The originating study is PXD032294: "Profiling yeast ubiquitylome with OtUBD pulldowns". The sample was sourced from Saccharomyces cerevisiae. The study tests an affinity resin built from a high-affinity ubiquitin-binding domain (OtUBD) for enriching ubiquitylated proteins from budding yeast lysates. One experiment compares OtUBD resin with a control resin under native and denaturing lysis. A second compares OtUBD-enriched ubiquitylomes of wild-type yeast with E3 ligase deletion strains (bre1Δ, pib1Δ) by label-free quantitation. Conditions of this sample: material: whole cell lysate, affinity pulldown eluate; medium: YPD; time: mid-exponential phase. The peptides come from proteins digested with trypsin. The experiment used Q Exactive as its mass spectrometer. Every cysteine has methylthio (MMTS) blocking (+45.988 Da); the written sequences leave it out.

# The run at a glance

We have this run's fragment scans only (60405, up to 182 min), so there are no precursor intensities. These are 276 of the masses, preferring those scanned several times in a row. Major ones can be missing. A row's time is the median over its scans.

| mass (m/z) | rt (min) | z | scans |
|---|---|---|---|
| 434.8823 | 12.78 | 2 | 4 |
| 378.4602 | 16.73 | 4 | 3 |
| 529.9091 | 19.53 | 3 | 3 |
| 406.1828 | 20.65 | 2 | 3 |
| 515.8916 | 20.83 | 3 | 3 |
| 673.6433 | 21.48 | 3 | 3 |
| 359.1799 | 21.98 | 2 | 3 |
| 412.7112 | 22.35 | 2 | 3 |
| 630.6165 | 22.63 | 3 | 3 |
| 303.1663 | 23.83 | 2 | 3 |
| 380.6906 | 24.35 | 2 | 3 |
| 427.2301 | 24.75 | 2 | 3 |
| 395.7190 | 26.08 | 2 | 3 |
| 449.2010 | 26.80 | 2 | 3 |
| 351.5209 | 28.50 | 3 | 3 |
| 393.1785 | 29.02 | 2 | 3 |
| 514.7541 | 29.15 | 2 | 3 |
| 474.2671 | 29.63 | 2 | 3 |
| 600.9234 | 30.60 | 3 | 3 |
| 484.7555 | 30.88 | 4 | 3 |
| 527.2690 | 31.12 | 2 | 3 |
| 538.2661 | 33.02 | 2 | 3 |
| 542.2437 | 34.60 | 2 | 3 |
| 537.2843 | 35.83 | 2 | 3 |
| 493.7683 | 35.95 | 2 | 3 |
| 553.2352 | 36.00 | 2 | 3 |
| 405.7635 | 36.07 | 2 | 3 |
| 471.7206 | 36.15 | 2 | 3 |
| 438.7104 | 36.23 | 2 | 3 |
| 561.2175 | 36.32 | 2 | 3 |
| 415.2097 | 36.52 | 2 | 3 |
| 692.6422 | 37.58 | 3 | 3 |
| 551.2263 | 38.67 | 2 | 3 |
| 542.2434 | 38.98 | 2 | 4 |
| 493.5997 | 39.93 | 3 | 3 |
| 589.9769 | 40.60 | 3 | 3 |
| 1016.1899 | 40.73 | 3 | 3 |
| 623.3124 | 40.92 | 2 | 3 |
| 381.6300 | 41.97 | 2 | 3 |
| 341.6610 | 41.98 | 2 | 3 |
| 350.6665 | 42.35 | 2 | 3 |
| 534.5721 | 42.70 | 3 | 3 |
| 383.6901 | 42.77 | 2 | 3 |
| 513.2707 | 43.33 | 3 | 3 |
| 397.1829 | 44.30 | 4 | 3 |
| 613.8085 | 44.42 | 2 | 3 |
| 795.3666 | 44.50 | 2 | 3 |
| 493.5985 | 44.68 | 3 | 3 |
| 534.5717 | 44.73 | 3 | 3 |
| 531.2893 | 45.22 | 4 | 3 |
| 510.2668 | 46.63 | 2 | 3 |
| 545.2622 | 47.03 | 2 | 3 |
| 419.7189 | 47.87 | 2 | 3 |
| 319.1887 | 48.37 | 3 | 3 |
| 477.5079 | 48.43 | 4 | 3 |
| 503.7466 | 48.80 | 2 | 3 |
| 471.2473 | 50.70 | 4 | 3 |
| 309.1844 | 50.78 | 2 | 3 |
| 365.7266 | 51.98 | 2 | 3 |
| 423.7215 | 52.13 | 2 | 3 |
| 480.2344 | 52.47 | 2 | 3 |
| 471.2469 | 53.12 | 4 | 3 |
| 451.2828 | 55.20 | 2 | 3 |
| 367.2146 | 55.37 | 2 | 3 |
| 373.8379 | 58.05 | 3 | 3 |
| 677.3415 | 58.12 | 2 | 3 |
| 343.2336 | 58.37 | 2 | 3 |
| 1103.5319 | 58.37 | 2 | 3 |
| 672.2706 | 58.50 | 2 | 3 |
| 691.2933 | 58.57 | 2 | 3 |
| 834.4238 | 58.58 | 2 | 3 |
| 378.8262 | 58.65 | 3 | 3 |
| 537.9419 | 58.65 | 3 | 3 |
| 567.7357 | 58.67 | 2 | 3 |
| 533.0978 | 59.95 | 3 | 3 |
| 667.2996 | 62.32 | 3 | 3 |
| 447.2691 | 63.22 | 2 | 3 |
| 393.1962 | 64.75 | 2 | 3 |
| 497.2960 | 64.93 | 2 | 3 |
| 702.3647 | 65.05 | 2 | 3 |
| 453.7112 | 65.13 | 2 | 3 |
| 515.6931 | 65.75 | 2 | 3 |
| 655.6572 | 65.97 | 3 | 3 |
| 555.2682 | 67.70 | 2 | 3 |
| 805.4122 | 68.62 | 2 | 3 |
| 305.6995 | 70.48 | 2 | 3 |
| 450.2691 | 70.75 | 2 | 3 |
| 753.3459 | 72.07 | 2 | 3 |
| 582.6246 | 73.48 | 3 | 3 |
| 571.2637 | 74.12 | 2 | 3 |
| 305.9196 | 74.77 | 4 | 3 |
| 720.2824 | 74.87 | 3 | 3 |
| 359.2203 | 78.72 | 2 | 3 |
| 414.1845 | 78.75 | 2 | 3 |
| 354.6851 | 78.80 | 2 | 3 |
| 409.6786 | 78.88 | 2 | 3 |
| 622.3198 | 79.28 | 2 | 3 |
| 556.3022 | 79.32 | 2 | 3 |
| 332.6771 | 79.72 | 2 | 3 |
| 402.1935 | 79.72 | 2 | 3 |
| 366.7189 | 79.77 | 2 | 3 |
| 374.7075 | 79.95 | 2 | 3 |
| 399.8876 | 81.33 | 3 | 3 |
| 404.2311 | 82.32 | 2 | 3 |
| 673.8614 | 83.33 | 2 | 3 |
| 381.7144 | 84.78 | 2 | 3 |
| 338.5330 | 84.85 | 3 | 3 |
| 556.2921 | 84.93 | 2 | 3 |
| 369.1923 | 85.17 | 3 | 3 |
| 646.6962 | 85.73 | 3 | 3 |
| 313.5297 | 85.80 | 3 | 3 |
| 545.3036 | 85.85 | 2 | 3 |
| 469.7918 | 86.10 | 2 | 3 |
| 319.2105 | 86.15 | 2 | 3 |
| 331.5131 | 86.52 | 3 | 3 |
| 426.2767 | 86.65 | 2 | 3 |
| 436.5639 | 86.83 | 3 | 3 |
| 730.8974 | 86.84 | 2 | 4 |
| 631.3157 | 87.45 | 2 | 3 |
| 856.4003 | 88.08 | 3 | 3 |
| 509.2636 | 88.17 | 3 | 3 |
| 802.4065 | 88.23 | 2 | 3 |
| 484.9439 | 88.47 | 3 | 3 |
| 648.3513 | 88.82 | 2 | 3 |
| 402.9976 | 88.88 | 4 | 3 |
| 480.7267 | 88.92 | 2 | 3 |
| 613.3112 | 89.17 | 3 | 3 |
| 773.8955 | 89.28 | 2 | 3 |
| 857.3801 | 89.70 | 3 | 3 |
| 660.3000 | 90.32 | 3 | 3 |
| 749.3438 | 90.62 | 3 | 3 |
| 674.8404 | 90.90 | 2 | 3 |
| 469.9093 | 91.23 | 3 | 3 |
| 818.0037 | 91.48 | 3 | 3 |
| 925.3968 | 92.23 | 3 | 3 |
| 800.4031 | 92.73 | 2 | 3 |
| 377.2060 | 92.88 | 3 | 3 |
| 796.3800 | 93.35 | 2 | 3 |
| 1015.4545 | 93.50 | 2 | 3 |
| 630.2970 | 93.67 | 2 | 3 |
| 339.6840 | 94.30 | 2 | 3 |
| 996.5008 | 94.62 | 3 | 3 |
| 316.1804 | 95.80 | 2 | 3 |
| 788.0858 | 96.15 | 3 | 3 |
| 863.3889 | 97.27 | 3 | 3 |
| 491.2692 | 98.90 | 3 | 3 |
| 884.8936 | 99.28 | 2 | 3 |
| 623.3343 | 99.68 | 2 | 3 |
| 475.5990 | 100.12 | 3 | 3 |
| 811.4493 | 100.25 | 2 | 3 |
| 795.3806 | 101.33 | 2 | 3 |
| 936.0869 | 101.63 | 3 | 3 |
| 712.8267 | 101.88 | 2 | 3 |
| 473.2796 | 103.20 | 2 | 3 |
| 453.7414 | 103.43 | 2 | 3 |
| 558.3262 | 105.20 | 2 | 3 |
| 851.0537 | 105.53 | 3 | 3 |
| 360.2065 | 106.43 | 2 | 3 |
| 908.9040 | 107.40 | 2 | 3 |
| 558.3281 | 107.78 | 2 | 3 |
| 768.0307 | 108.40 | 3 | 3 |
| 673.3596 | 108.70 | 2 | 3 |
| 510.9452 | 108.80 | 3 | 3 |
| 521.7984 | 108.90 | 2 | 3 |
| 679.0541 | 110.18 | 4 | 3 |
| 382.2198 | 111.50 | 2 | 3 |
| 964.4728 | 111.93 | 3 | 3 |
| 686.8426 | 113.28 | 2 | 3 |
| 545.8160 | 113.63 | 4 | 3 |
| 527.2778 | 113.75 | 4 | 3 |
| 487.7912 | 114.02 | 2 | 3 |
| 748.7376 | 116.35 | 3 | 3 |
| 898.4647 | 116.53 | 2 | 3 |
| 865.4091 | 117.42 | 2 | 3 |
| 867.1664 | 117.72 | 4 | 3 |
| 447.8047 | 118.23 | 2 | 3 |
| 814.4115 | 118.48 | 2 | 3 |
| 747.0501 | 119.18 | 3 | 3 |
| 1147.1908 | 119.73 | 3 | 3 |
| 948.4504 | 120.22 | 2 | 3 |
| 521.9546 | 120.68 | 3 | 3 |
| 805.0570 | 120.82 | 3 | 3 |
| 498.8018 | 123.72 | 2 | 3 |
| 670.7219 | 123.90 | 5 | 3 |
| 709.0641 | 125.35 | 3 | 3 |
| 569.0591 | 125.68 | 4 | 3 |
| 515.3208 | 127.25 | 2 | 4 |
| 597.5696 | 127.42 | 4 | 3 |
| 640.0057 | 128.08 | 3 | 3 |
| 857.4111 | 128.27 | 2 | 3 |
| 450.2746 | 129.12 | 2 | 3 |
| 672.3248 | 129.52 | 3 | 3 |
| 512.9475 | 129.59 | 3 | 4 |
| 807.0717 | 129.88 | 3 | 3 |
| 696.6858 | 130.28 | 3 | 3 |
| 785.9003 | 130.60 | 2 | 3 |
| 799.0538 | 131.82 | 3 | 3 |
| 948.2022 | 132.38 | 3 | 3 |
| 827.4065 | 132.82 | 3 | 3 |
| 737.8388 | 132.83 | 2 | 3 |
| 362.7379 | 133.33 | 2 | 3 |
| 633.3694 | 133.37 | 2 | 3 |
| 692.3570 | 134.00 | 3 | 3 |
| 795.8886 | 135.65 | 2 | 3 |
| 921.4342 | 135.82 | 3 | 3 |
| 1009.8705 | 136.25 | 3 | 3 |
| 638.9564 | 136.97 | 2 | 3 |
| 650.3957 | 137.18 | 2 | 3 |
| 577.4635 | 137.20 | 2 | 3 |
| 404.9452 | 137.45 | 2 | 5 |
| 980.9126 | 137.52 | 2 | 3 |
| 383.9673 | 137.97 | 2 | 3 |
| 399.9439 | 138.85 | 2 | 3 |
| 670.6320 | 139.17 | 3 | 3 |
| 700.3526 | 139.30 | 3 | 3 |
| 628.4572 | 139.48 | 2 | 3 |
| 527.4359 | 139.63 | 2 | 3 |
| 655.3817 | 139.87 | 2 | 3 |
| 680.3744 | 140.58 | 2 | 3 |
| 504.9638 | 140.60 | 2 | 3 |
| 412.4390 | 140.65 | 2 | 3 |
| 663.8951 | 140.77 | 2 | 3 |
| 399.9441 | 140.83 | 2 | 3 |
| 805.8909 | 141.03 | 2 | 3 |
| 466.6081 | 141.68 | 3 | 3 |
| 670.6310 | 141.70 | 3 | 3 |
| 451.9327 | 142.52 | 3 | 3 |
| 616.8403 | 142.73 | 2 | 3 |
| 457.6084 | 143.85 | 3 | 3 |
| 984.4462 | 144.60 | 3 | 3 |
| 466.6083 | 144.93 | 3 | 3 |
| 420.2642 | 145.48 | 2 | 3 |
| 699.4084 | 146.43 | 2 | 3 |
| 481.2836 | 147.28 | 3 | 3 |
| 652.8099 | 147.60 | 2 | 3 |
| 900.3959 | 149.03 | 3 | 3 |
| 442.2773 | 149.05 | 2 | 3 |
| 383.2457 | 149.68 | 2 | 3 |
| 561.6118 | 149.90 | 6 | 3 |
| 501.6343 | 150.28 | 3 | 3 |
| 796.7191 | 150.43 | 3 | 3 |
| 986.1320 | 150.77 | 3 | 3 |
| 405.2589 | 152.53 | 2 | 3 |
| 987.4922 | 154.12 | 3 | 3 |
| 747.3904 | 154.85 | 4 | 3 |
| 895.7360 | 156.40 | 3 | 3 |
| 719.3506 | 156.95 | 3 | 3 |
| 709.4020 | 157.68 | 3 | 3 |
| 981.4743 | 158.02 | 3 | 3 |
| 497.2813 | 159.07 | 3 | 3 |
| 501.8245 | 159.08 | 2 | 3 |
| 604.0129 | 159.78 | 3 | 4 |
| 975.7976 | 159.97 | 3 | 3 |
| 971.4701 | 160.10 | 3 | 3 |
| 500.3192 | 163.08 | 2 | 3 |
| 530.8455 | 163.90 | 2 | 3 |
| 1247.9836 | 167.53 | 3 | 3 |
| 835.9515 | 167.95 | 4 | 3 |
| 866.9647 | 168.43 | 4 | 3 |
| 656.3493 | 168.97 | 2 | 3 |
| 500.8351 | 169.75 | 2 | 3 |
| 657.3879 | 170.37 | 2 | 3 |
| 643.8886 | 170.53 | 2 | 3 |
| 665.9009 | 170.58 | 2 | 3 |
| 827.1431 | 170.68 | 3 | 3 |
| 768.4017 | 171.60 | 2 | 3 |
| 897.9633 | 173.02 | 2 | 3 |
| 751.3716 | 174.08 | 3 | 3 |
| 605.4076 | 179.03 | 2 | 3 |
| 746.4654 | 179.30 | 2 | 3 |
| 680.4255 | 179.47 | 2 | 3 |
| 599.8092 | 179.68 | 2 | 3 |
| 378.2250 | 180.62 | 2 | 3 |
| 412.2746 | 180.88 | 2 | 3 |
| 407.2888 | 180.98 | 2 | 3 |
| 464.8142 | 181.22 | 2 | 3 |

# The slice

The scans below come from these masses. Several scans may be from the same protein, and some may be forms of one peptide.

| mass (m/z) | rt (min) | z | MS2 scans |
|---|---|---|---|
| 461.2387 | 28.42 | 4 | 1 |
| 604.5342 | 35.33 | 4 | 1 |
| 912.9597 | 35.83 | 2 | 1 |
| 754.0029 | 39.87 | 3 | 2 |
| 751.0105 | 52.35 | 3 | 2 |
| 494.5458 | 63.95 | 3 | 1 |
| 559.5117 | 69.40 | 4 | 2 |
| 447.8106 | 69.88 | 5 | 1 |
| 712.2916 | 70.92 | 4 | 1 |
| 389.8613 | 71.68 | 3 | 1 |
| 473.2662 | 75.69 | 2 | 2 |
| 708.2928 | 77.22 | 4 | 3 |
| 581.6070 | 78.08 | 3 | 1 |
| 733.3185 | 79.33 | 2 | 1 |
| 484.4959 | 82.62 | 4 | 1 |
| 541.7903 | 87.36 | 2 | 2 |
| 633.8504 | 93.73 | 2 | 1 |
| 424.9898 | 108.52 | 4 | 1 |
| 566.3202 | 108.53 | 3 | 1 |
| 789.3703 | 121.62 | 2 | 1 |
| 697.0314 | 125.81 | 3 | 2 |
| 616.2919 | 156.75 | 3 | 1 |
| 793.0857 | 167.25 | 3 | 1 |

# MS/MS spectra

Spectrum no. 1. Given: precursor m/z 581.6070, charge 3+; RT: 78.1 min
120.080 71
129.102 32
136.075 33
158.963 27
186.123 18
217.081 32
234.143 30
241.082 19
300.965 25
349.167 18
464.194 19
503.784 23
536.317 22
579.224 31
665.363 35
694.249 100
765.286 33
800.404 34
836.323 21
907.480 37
Assigned peaks: 234.143 y2 +SK | 349.167 y3 +D | 464.194 y4 +D | 579.224 y5 +D | 694.249 y6 +D | 765.286 y7 +A | 836.323 y8 +A | 536.317 b5 | 665.363 b6 +E | 907.480 b8 +LE | 129.102 y1-H2O
Proposed peptide: ALTHLELEAADDDDSK
ID confidence: confident, 99%
From: 2-(3-amino-3-carboxypropyl)histidine synthase subunit 2 (DPH2, P32461)

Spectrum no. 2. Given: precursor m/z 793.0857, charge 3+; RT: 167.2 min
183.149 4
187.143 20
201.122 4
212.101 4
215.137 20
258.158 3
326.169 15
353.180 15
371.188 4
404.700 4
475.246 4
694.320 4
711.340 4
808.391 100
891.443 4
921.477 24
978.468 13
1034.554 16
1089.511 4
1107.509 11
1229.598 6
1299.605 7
Assigned peaks: 711.340 y6 | 808.391 y7 +P | 404.700 y7++ | 921.477 y8 +L | 1034.554 y9 +L | 371.188 b3 +ELQ | 1229.598 b11 | 694.320 y6-NH3 | 353.180 b3-H2O | 215.137 a2 | 212.101 internal PN | 326.169 internal PID
Proposed peptide: ELQPIDFLDTGLLLPNTSFSR via the M+1 peak
ID confidence: fairly confident, 90%
From: Protein HIR2 (HIR2, P32480)

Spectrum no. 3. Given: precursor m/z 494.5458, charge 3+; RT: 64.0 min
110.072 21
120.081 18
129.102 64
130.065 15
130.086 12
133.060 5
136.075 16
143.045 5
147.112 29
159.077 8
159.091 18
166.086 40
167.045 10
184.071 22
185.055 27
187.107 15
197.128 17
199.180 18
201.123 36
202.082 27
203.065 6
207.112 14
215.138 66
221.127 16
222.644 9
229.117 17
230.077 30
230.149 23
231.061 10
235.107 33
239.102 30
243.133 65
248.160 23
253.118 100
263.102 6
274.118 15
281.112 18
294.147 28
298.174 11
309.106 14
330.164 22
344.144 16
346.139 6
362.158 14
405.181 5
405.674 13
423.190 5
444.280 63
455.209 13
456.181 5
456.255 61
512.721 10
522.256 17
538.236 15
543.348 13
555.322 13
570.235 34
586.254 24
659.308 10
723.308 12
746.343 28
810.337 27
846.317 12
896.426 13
Assigned peaks: 147.112 y1 +K | 294.147 y2 +M(ox) | 423.190 y3 +E | 586.254 y4 +Y | 723.308 y5 +H | 362.158 y5++ | 810.337 y6 +S | 405.674 y6++ | 455.209 y7++ +V | 512.721 y8++ +D | 570.235 y9++ +D | 230.077 b2 +ND | 129.102 y1-H2O | 130.086 y1-NH3 | 230.149 y2-CH4SO | 405.181 y3-H2O | 522.256 y4-CH4SO | 659.308 y5-CH4SO | 746.343 y6-CH4SO | 538.236 y9-CH4SO++ | 202.082 a2 | 344.144 internal DLD | 110.072 Imm-H | 136.075 Imm-Y
Proposed peptide: NDLDDVSHYEM(ox)K
ID confidence: confident, 99%
From: High-affinity glutamine permease (GNP1, P48813)

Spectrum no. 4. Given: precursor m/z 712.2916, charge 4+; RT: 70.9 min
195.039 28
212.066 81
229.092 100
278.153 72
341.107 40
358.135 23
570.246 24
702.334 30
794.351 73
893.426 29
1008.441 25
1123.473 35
Assigned peaks: 278.153 y2 +MK | 794.351 y6 | 893.426 y7 +V | 1008.441 y8 +D | 1123.473 y9 +D | 229.092 b2 +NN | 358.135 b3 +E | 212.066 b2-NH3 | 341.107 b3-NH3
Proposed peptide: NNEGSSNM(ox)NM(ox)NRNDLDDVSHYEMK
ID confidence: fairly confident, 90%
From: High-affinity glutamine permease (GNP1, P48813)

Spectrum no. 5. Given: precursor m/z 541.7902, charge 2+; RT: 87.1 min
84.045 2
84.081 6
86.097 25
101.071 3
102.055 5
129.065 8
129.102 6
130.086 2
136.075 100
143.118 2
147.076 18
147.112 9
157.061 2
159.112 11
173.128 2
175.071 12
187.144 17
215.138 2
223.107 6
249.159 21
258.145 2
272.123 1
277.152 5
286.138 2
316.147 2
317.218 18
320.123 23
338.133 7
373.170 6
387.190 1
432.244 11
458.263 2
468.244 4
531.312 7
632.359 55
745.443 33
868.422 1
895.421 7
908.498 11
Assigned peaks: 147.112 y1 +K | 317.218 y3 +GI | 432.244 y4 +D | 531.312 y5 +V | 632.359 y6 +T | 745.443 y7 +I | 908.498 y8 +Y | 175.071 b2 +SS | 338.133 b3 +Y | 129.102 y1-H2O | 130.086 y1-NH3 | 157.061 b2-H2O | 320.123 b3-H2O | 147.076 a2 | 187.144 internal IT-CO | 215.138 internal IT | 249.159 internal YI-CO | 272.123 internal VDG | 277.152 internal YI | 286.138 internal DGI | 316.147 internal TVD | 373.170 internal TVDG | 84.081 Imm-K-NH3 | 86.097 Imm-L/I | 136.075 Imm-Y
Proposed peptide: SSYITVDGIK
ID confidence: confident, 99%
From: High-affinity glutamine permease (GNP1, P48813)

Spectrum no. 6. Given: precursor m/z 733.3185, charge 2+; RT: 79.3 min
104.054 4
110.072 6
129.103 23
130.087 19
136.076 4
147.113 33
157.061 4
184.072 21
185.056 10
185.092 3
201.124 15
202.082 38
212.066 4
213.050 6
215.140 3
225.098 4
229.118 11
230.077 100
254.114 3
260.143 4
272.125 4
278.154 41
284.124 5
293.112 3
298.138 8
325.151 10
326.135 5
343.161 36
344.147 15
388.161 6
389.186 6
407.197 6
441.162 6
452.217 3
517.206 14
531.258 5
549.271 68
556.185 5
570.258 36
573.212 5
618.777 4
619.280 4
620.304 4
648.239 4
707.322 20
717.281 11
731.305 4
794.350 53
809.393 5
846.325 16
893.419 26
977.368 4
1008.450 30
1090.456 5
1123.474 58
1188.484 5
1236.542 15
Compared with scan 3, this peptide measures about 15.99 Da lighter. The peaks in common include scan 3's b2 and y1. Shifted by that mass: scan 3's y2 to 278.154, y3 to 407.197, y4 to 570.258, y5 to 707.322, y6 to 794.350.
Assigned peaks: 147.113 y1 +K | 278.154 y2 +M | 407.197 y3 +E | 570.258 y4 +Y | 707.322 y5 +H | 794.350 y6 +S | 893.419 y7 +V | 1008.450 y8 +D | 1123.474 y9 +D | 618.777 y10++ +L | 230.077 b2 +ND | 343.161 b3 +L | 573.212 b5 +DD | 1188.484 b10 | 129.103 y1-H2O | 130.087 y1-NH3 | 260.143 y2-H2O | 389.186 y3-H2O | 212.066 b2-H2O | 213.050 b2-NH3 | 325.151 b3-H2O | 326.135 b3-NH3 | 441.162 b4-NH3 | 556.185 b5-NH3 | 202.082 a2 | 201.124 internal DL-CO | 225.098 internal SH | 229.118 internal DL | 293.112 internal YE | 344.147 internal DLD | 388.161 internal SHY | 517.206 internal SHYE | 104.054 Imm-M | 110.072 Imm-H | 136.076 Imm-Y | 619.280 y10++ M+1
Proposed peptide: NDLDDVSHYEMK
ID confidence: confident, 99%
From: High-affinity glutamine permease (GNP1, P48813)

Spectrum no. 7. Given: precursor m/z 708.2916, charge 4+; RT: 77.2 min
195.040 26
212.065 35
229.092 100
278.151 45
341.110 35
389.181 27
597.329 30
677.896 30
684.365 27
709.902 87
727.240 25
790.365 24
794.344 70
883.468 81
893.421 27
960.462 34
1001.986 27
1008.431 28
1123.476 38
Assigned peaks: 278.151 y2 +MK | 794.344 y6 | 893.421 y7 +V | 1008.431 y8 +D | 1123.476 y9 +D | 229.092 b2 +NN | 389.181 y3-H2O | 212.065 b2-NH3 | 341.110 b3-NH3
Proposed peptide: NNEGSSNMNM(ox)NRNDLDDVSHYEMK
ID confidence: tentative, 45%
Other contenders: NNEGSSNM(ox)NMNRNDLDDVSHYEMK (tentative, 45%)
The doubt is over which residue is modified.
From: High-affinity glutamine permease (GNP1, P48813)

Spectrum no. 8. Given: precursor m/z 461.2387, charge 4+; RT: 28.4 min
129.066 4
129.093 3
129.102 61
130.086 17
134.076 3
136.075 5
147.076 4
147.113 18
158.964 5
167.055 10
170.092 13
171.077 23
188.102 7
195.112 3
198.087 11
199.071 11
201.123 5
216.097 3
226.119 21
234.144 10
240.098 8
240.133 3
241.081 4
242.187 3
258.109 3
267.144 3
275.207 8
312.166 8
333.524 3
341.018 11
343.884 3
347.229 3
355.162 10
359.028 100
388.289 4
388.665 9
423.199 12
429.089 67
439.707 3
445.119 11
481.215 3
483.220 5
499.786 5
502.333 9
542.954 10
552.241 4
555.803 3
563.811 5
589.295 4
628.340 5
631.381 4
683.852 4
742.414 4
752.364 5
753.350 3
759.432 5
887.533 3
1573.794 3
Assigned peaks: 147.113 y1 +K | 275.207 y2 +K | 388.289 y3 +L | 502.333 y4 +N | 631.381 y5 +E | 759.432 y6 +Q | 887.533 y7 +K | 542.954 y13+++ | 216.097 b2 +QS | 129.102 y1-H2O | 130.086 y1-NH3 | 742.414 y6-NH3 | 499.786 y8-NH3++ | 563.811 y9-H2O++ | 628.340 y10-NH3++ | 198.087 b2-H2O | 199.071 b2-NH3 | 423.199 b4-H2O | 552.241 b5-H2O | 188.102 a2 | 355.162 internal PQE | 483.220 internal PQEQ
Proposed peptide: QSPQEQEQKQENLKK
ID confidence: confident, 99%
From: High-affinity glutamine permease (GNP1, P48813)

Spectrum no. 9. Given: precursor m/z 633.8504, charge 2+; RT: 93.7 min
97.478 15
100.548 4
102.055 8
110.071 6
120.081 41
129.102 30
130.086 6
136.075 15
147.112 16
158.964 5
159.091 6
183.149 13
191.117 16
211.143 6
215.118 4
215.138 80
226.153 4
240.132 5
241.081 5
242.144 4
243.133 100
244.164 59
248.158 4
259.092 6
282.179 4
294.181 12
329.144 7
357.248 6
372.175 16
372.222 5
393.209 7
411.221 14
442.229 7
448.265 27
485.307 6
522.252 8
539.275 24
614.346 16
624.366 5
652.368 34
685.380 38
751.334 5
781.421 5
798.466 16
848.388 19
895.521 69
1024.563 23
Assigned peaks: 147.112 y1 +K | 244.164 y2 +P | 357.248 y3 +I | 485.307 y4 +Q | 614.346 y5 +E | 685.380 y6 +A | 798.466 y7 +L | 895.521 y8 +P | 448.265 y8++ | 1024.563 y9 +E | 243.133 b2 +LE | 372.175 b3 +E | 129.102 y1-H2O | 130.086 y1-NH3 | 226.153 y2-H2O | 215.138 a2 | 183.149 internal PL-CO | 211.143 internal PL | 241.081 internal EE-H2O | 259.092 internal EE | 282.179 internal PLA | 329.144 internal AEQ | 411.221 internal EPLA | 442.229 internal LAEQ | 652.368 internal PLAEQI | 102.055 Imm-E
Proposed peptide: LEEPLAEQIPK
ID confidence: confident, 99%
From: Protein HIR2 (HIR2, P32480)

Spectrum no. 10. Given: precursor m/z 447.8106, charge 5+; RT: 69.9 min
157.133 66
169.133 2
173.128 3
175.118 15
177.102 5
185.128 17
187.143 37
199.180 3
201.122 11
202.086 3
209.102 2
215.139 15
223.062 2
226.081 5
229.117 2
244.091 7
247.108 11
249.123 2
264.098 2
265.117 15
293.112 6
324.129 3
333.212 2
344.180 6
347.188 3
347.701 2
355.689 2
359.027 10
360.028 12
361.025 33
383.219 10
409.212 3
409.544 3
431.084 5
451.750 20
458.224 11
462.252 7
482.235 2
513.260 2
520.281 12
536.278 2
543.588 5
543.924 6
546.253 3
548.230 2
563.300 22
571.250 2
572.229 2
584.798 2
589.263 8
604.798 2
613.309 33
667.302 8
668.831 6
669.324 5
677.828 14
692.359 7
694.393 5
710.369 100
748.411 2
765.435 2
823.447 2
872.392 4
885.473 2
Assigned peaks: 175.118 y1 +R | 694.393 y5 | 347.701 y5++ | 765.435 y6 +A | 383.219 y6++ | 451.750 y7++ +H | 520.281 y8++ +H | 347.188 y8+++ | 584.798 y9++ +E | 613.309 y10++ +G | 409.212 y10+++ | 677.828 y11++ +E | 215.139 b2 +TI | 344.180 b3 +E | 458.224 b4 +N | 589.263 b5 +M | 748.411 y6-NH3 | 885.473 y7-NH3 | 604.798 y10-NH3++ | 668.831 y11-H2O++ | 669.324 y11-NH3++ | 571.250 b5-H2O | 572.229 b5-NH3 | 187.143 a2 | 324.129 internal GEH | 409.544 y10+++ M+1
Proposed peptide: TIENMEYEGEHHASYLRR
ID confidence: confident, 99%
From: High-affinity glutamine permease (GNP1, P48813)

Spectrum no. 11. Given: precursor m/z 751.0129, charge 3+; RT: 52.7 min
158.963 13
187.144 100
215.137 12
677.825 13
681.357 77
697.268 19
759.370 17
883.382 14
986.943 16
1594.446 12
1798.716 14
Assigned peaks: 677.825 y11++ | 759.370 y12++ +Y | 215.137 b2 +TI | 187.144 a2
Proposed peptide: TIENM(ox)EYEGEHHASYLRR
ID confidence: tentative, 60%
From: High-affinity glutamine permease (GNP1, P48813), if the peptide is right

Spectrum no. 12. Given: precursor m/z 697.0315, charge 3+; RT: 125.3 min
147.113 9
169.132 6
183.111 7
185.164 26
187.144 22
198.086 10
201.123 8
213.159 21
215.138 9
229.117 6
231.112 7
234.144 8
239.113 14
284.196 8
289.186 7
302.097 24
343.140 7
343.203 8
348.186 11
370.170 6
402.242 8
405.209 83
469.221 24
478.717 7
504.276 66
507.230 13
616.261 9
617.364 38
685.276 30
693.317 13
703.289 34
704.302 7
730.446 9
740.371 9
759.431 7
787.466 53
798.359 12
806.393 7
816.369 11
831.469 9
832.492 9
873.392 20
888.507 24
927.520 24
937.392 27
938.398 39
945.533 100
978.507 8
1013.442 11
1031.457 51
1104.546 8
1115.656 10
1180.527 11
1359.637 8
Assigned peaks: 147.113 y1 +K | 234.144 y2 +S | 348.186 y3 +N | 405.209 y4 +G | 504.276 y5 +V | 617.364 y6 +L | 730.446 y7 +L | 787.466 y8 +G | 888.507 y9 +T | 945.533 y10 +G | 239.113 b2 +HT | 469.221 b4 +VM | 616.261 b5 +M(ox) | 703.289 b6 +S | 816.369 b7 +L | 873.392 b8 +G | 1031.457 b10 +TG | 1359.637 b14 | 927.520 y10-H2O | 685.276 b6-H2O | 343.140 b6-H2O++ | 798.359 b7-H2O | 478.717 b9-H2O++ | 1013.442 b10-H2O | 507.230 b10-H2O++ | 183.111 internal TV-H2O | 185.164 internal LV-CO | 201.123 internal TV | 213.159 internal LV | 284.196 internal GLL
Proposed peptide: HTVMM(ox)SLGTGIGTGLLVGNSK
ID confidence: fairly confident, 90%
Other contenders: HTVM(ox)MSLGTGIGTGLLVGNSK (doubtful, 5%)
The doubt is over which residue is modified.
From: High-affinity glutamine permease (GNP1, P48813)

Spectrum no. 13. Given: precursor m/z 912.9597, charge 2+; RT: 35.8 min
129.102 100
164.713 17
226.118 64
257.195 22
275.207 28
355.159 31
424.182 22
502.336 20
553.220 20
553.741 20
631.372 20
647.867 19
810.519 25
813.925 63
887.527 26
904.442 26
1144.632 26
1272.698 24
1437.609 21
Compared with scan 8, the neutral mass is about 17.02 Da lighter. The peaks in common include scan 8's y2, y4, y5 and y7.
Assigned peaks: 275.207 y2 +KK | 502.336 y4 +NL | 631.372 y5 +E | 887.527 y7 +KQ | 1144.632 y9 +EQ | 1272.698 y10 +Q | 813.925 y13++ +PQE | 424.182 b4 | 553.220 b5 +E | 1437.609 b12 | 129.102 y1-H2O | 257.195 y2-H2O | 904.442 precursor-NH3++ | 226.118 internal PQ | 355.159 internal PQE
Proposed peptide: (pyro)-QSPQEQEQKQENLKK
ID confidence: confident, 99%
From: High-affinity glutamine permease (GNP1, P48813)

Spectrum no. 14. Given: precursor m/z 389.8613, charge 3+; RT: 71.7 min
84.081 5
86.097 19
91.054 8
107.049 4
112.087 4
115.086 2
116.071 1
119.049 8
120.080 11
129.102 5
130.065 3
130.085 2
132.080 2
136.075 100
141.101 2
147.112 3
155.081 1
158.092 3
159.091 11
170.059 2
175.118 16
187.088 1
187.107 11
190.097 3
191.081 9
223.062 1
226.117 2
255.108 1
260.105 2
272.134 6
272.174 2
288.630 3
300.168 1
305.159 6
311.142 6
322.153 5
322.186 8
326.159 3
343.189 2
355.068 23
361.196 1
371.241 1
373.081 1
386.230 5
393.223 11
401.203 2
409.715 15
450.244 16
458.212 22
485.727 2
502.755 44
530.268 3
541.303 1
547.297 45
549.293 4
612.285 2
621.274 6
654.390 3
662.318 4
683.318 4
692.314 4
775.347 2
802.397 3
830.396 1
Assigned peaks: 175.118 y1 +R | 322.186 y2 +F | 393.223 y3 +A | 450.244 y4 +G | 547.297 y5 +P | 662.318 y6 +D | 409.715 y7++ +R | 502.755 y8++ +W | 621.274 b4 | 311.142 b4++ | 775.347 b6 +PG | 158.092 y1-NH3 | 305.159 y2-NH3 | 530.268 y5-NH3 | 401.203 y7-NH3++ | 322.153 a2 | 155.081 internal PG | 226.117 internal PGA | 272.134 internal RD | 343.189 internal WR | 458.212 internal WRD | 112.087 Imm-R-NH3 | 120.080 Imm-F | 136.075 Imm-Y | 159.091 Imm-W
Proposed peptide: YWRDPGAFR
ID confidence: confident, 99%
From: High-affinity glutamine permease (GNP1, P48813)

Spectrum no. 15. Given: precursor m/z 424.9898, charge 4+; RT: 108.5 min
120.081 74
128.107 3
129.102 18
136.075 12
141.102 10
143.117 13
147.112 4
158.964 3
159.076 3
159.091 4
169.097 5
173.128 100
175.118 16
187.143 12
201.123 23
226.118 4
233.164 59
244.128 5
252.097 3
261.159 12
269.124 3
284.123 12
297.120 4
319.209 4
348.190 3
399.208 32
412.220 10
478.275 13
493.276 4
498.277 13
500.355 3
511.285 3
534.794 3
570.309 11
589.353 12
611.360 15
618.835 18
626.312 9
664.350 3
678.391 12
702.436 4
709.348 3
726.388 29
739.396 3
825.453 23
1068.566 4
Assigned peaks: 175.118 y1 +R | 399.208 y3 +SH | 498.277 y4 +V | 611.360 y5 +L | 726.388 y6 +D | 825.453 y7 +V | 1068.566 y9 +DK | 534.794 y9++ | 570.309 y10++ +A | 618.835 y11++ +P | 201.123 b2 +SL | 348.190 b3 +F | 173.128 a2 | 141.102 internal PA-CO | 169.097 internal PA | 233.164 internal LF-CO | 244.128 internal DK | 261.159 internal LF | 284.123 internal PAD | 412.220 internal PADK | 511.285 internal PADKV | 626.312 internal PADKVD | 120.081 Imm-F
Proposed peptide: SLFIPADKVDLVSHR
ID confidence: confident, 99%
From: High-affinity glutamine permease (GNP1, P48813)

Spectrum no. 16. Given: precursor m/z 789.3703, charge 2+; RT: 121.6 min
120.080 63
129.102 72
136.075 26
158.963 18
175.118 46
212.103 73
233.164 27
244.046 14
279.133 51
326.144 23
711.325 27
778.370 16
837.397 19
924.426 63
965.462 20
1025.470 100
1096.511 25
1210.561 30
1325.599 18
Assigned peaks: 175.118 y1 +R | 837.397 y7 | 924.426 y8 +S | 1025.470 y9 +T | 1096.511 y10 +A | 1210.561 y11 +N | 711.325 y13++ +PN | 129.102 a2 | 212.103 internal PN | 326.144 internal PNN
Proposed peptide: GVPNNATSCTALLDR
ID confidence: confident, 99%
From: Protein HIR2 (HIR2, P32480)

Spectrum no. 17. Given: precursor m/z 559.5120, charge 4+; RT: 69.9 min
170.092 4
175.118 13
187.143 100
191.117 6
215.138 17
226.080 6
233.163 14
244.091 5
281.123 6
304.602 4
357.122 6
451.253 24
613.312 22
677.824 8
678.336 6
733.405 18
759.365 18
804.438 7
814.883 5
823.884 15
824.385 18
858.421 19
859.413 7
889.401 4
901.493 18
Same neutral mass as scan 10, at another charge and at about the same time. Recurring here: that scan's b2, y1, y10++ and y11++.
Assigned peaks: 175.118 y1 +R | 613.312 y10++ | 677.824 y11++ +E | 759.365 y12++ +Y | 823.884 y13++ +E | 889.401 y14++ +M | 215.138 b2 +TI | 814.883 y13-H2O++ | 187.143 a2 | 226.080 internal EN-H2O | 244.091 internal EN | 824.385 y13++ M+1
Proposed peptide: TIENMEYEGEHHASYLRR
ID confidence: fairly confident, 90%
From: High-affinity glutamine permease (GNP1, P48813)

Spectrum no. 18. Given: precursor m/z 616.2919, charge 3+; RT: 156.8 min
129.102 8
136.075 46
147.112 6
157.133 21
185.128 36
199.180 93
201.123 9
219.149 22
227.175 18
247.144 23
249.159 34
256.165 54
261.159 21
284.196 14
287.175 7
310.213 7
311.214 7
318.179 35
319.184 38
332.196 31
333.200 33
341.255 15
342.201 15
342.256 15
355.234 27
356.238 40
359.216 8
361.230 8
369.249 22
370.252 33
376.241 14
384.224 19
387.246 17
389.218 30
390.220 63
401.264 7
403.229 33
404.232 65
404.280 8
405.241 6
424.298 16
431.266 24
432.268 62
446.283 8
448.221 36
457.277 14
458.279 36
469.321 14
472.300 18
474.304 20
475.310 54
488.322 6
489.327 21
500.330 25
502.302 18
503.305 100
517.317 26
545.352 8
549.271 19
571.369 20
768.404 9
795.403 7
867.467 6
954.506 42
Assigned peaks: -
Proposed peptide: unidentified

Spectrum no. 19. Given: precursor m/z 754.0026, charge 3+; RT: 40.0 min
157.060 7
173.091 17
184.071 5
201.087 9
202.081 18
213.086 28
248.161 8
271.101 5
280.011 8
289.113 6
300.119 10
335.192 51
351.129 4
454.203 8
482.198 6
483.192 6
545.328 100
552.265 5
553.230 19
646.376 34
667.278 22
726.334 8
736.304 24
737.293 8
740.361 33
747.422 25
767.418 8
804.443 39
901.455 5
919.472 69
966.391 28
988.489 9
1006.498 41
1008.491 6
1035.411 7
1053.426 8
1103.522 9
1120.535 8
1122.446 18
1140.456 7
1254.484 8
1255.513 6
Assigned peaks: 248.161 y2 +TK | 335.192 y3 +S | 545.328 y5 +PI | 646.376 y6 +T | 747.422 y7 +T | 804.443 y8 +G | 919.472 y9 +N(deam) | 1006.498 y10 +S | 1120.535 y11 +N | 201.087 b2 +AE | 482.198 b5 +GSH | 553.230 b6 +A | 667.278 b7 +N | 966.391 b10 +SPD | 1053.426 b11 +S | 1140.456 b12 +S | 1254.484 b13 +N | 901.455 y9-H2O | 988.489 y10-H2O | 1103.522 y11-NH3 | 552.265 y11-NH3++ | 736.304 b8-H2O | 737.293 b8-NH3 | 1035.411 b11-H2O | 1122.446 b12-H2O | 173.091 a2 | 454.203 a5 | 184.071 internal NS-H2O | 202.081 internal NS | 213.086 internal PD | 271.101 internal SSN-H2O | 289.113 internal SSN | 300.119 internal SPD
Proposed peptide: AEGSHANSPDSSNSN(deam)GTTPISTK
ID confidence: confident, 99%
From: High-affinity glutamine permease (GNP1, P48813)

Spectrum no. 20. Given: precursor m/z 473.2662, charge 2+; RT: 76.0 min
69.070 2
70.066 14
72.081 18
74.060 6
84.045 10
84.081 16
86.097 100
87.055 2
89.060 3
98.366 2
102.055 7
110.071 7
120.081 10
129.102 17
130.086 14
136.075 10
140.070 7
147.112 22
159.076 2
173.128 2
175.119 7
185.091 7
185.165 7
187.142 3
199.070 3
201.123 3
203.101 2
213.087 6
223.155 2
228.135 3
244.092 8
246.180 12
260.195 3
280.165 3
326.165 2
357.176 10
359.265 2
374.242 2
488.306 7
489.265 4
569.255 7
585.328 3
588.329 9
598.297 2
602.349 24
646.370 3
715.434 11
Assigned peaks: 147.112 y1 +K | 246.180 y2 +V | 359.265 y3 +L | 488.306 y4 +E | 602.349 y5 +N | 715.434 y6 +I | 129.102 y1-H2O | 130.086 y1-NH3 | 585.328 y5-NH3 | 213.087 b2-H2O | 569.255 b5-H2O | 102.055 a1 | 203.101 a2 | 228.135 internal IN | 244.092 internal NE | 357.176 internal INE | 72.081 Imm-V | 74.060 Imm-T | 84.045 Imm-E-H2O | 84.081 Imm-K-NH3 | 86.097 Imm-L/I | 87.055 Imm-N
Proposed peptide: ETINELVK
ID confidence: confident, 99%
From: 2-(3-amino-3-carboxypropyl)histidine synthase subunit 2 (DPH2, P32461)

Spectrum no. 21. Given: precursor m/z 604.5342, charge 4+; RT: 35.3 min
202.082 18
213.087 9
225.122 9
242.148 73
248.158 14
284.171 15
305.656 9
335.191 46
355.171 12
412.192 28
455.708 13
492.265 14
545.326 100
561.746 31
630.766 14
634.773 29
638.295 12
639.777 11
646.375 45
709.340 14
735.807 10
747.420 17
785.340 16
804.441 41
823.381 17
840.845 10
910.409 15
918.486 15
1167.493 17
Against scan 19, this peptide measures about 155.12 Da heavier. The peaks in common include that scan's y2, y3, y5, y6, y7 and y8.
Assigned peaks: 248.158 y2 +TK | 335.191 y3 +S | 545.326 y5 +PI | 646.375 y6 +T | 747.420 y7 +T | 804.441 y8 +G | 918.486 y9 +N | 638.295 b6 | 709.340 b7 +A | 355.171 b7++ | 823.381 b8 +N | 412.192 b8++ | 910.409 b9 +S | 455.708 b9++ | 561.746 b11++ +PD | 639.777 b13-H2O++ | 202.082 internal NS | 213.087 internal PD
Proposed peptide: RAEGSHANSPDSSNSNGTTPISTK
ID confidence: confident, 99%
From: High-affinity glutamine permease (GNP1, P48813)

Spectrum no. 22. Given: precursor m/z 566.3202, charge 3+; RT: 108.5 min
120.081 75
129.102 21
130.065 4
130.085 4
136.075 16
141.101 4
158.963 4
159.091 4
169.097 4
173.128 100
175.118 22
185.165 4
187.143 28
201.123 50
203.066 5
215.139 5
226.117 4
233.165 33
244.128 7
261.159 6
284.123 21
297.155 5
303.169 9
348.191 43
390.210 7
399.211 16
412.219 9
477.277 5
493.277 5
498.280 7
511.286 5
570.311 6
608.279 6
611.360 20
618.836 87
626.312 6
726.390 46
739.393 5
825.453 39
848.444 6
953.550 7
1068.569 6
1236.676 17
The same neutral mass as scan 15, in a different charge state and at about the same time. Recurring here: that scan's y3, y4, y5, y6, y7, y9, y10++ and y11++.
Assigned peaks: 175.118 y1 +R | 399.211 y3 +SH | 498.280 y4 +V | 611.360 y5 +L | 726.390 y6 +D | 825.453 y7 +V | 953.550 y8 +K | 477.277 y8++ | 1068.569 y9 +D | 570.311 y10++ +A | 1236.676 y11 +P | 618.836 y11++ | 201.123 b2 +SL | 348.191 b3 +F | 173.128 a2 | 141.101 internal PA-CO | 169.097 internal PA | 233.165 internal LF-CO | 244.128 internal DK | 261.159 internal LF | 284.123 internal PAD | 412.219 internal PADK | 511.286 internal PADKV | 626.312 internal PADKVD | 120.081 Imm-F
Proposed peptide: SLFIPADKVDLVSHR
ID confidence: confident, 99%
From: High-affinity glutamine permease (GNP1, P48813)

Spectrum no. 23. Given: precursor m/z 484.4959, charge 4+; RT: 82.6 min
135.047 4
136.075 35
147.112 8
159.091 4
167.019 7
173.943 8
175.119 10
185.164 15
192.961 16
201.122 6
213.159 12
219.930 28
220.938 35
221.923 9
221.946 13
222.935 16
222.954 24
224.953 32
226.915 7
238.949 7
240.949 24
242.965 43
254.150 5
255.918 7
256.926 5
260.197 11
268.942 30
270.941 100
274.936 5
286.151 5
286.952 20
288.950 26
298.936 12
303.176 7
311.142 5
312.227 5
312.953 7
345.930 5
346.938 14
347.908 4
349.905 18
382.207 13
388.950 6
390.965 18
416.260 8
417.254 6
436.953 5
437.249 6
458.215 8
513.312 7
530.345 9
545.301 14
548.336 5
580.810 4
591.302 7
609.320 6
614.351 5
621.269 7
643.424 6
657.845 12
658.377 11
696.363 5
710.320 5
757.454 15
Compared with scan 14, the neutral mass is about 767.39 Da heavier. Shared peaks include that scan's b4, b4++ and y1.
Assigned peaks: 175.119 y1 +R | 303.176 y2 +Q | 416.260 y3 +I | 513.312 y4 +P | 580.810 y10++ | 609.320 y11++ +G | 657.845 y12++ +P | 591.302 y15+++ +WRD | 621.269 b4 | 311.142 b4++ | 286.151 y2-NH3 | 136.075 Imm-Y | 159.091 Imm-W
Proposed peptide: YWRDPGAFRGDTPIQR
ID confidence: confident, 99%
From: High-affinity glutamine permease (GNP1, P48813)

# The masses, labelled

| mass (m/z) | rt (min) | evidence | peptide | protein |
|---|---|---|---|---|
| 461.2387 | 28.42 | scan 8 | QSPQEQEQKQENLKK | GNP1 |
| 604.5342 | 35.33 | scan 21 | RAEGSHANSPDSSNSNGTTPISTK | GNP1 |
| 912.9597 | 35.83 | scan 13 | (pyro)-QSPQEQEQKQENLKK | GNP1 |
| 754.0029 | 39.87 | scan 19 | AEGSHANSPDSSNSN(deam)GTTPISTK | GNP1 |
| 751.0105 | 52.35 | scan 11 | TIENM(ox)EYEGEHHASYLRR (uncertain) | GNP1, if the peptide is right |
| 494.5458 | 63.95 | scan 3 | NDLDDVSHYEM(ox)K | GNP1 |
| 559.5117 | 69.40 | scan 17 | TIENMEYEGEHHASYLRR | GNP1 |
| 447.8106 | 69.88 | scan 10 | TIENMEYEGEHHASYLRR | GNP1 |
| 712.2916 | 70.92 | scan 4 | NNEGSSNM(ox)NM(ox)NRNDLDDVSHYEMK | GNP1 |
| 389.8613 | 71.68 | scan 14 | YWRDPGAFR | GNP1 |
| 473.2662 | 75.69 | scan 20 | ETINELVK | DPH2 |
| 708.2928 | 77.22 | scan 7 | NNEGSSNMNM(ox)NRNDLDDVSHYEMK (site uncertain) | GNP1 |
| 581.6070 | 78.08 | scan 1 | ALTHLELEAADDDDSK | DPH2 |
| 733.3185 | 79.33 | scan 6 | NDLDDVSHYEMK | GNP1 |
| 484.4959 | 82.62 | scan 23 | YWRDPGAFRGDTPIQR | GNP1 |
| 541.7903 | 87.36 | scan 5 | SSYITVDGIK | GNP1 |
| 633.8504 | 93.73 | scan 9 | LEEPLAEQIPK | HIR2 |
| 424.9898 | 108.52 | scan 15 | SLFIPADKVDLVSHR | GNP1 |
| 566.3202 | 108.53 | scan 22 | SLFIPADKVDLVSHR | GNP1 |
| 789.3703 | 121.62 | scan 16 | GVPNNATSCTALLDR | HIR2 |
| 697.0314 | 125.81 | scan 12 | HTVMM(ox)SLGTGIGTGLLVGNSK (site uncertain) | GNP1 |
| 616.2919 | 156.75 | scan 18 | unlabelled | - |
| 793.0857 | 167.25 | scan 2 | ELQPIDFLDTGLLLPNTSFSR via the M+1 peak | HIR2 |

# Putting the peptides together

- Scans 1 and 20: 2 peptides of 2-(3-amino-3-carboxypropyl)histidine synthase subunit 2 (DPH2, P32461). These scans cover residues 319-326 and 447-462 of its 534 residues.
- Scans 2, 9 and 16: 3 peptides of Protein HIR2 (HIR2, P32480). These scans cover residues 235-249, 378-388 and 474-494 of its 875 residues.
- Scans 3, 4, 5, 6, 7, 8, 10, 12, 13, 14, 15, 17, 19, 21, 22 and 23: 11 peptides of High-affinity glutamine permease (GNP1, P48813). These scans cover residues 11-34, 62-79, 86-109, 123-147, 153-173, 325-340 and 616-630 of its 663 residues. Scan 11 may belong here too.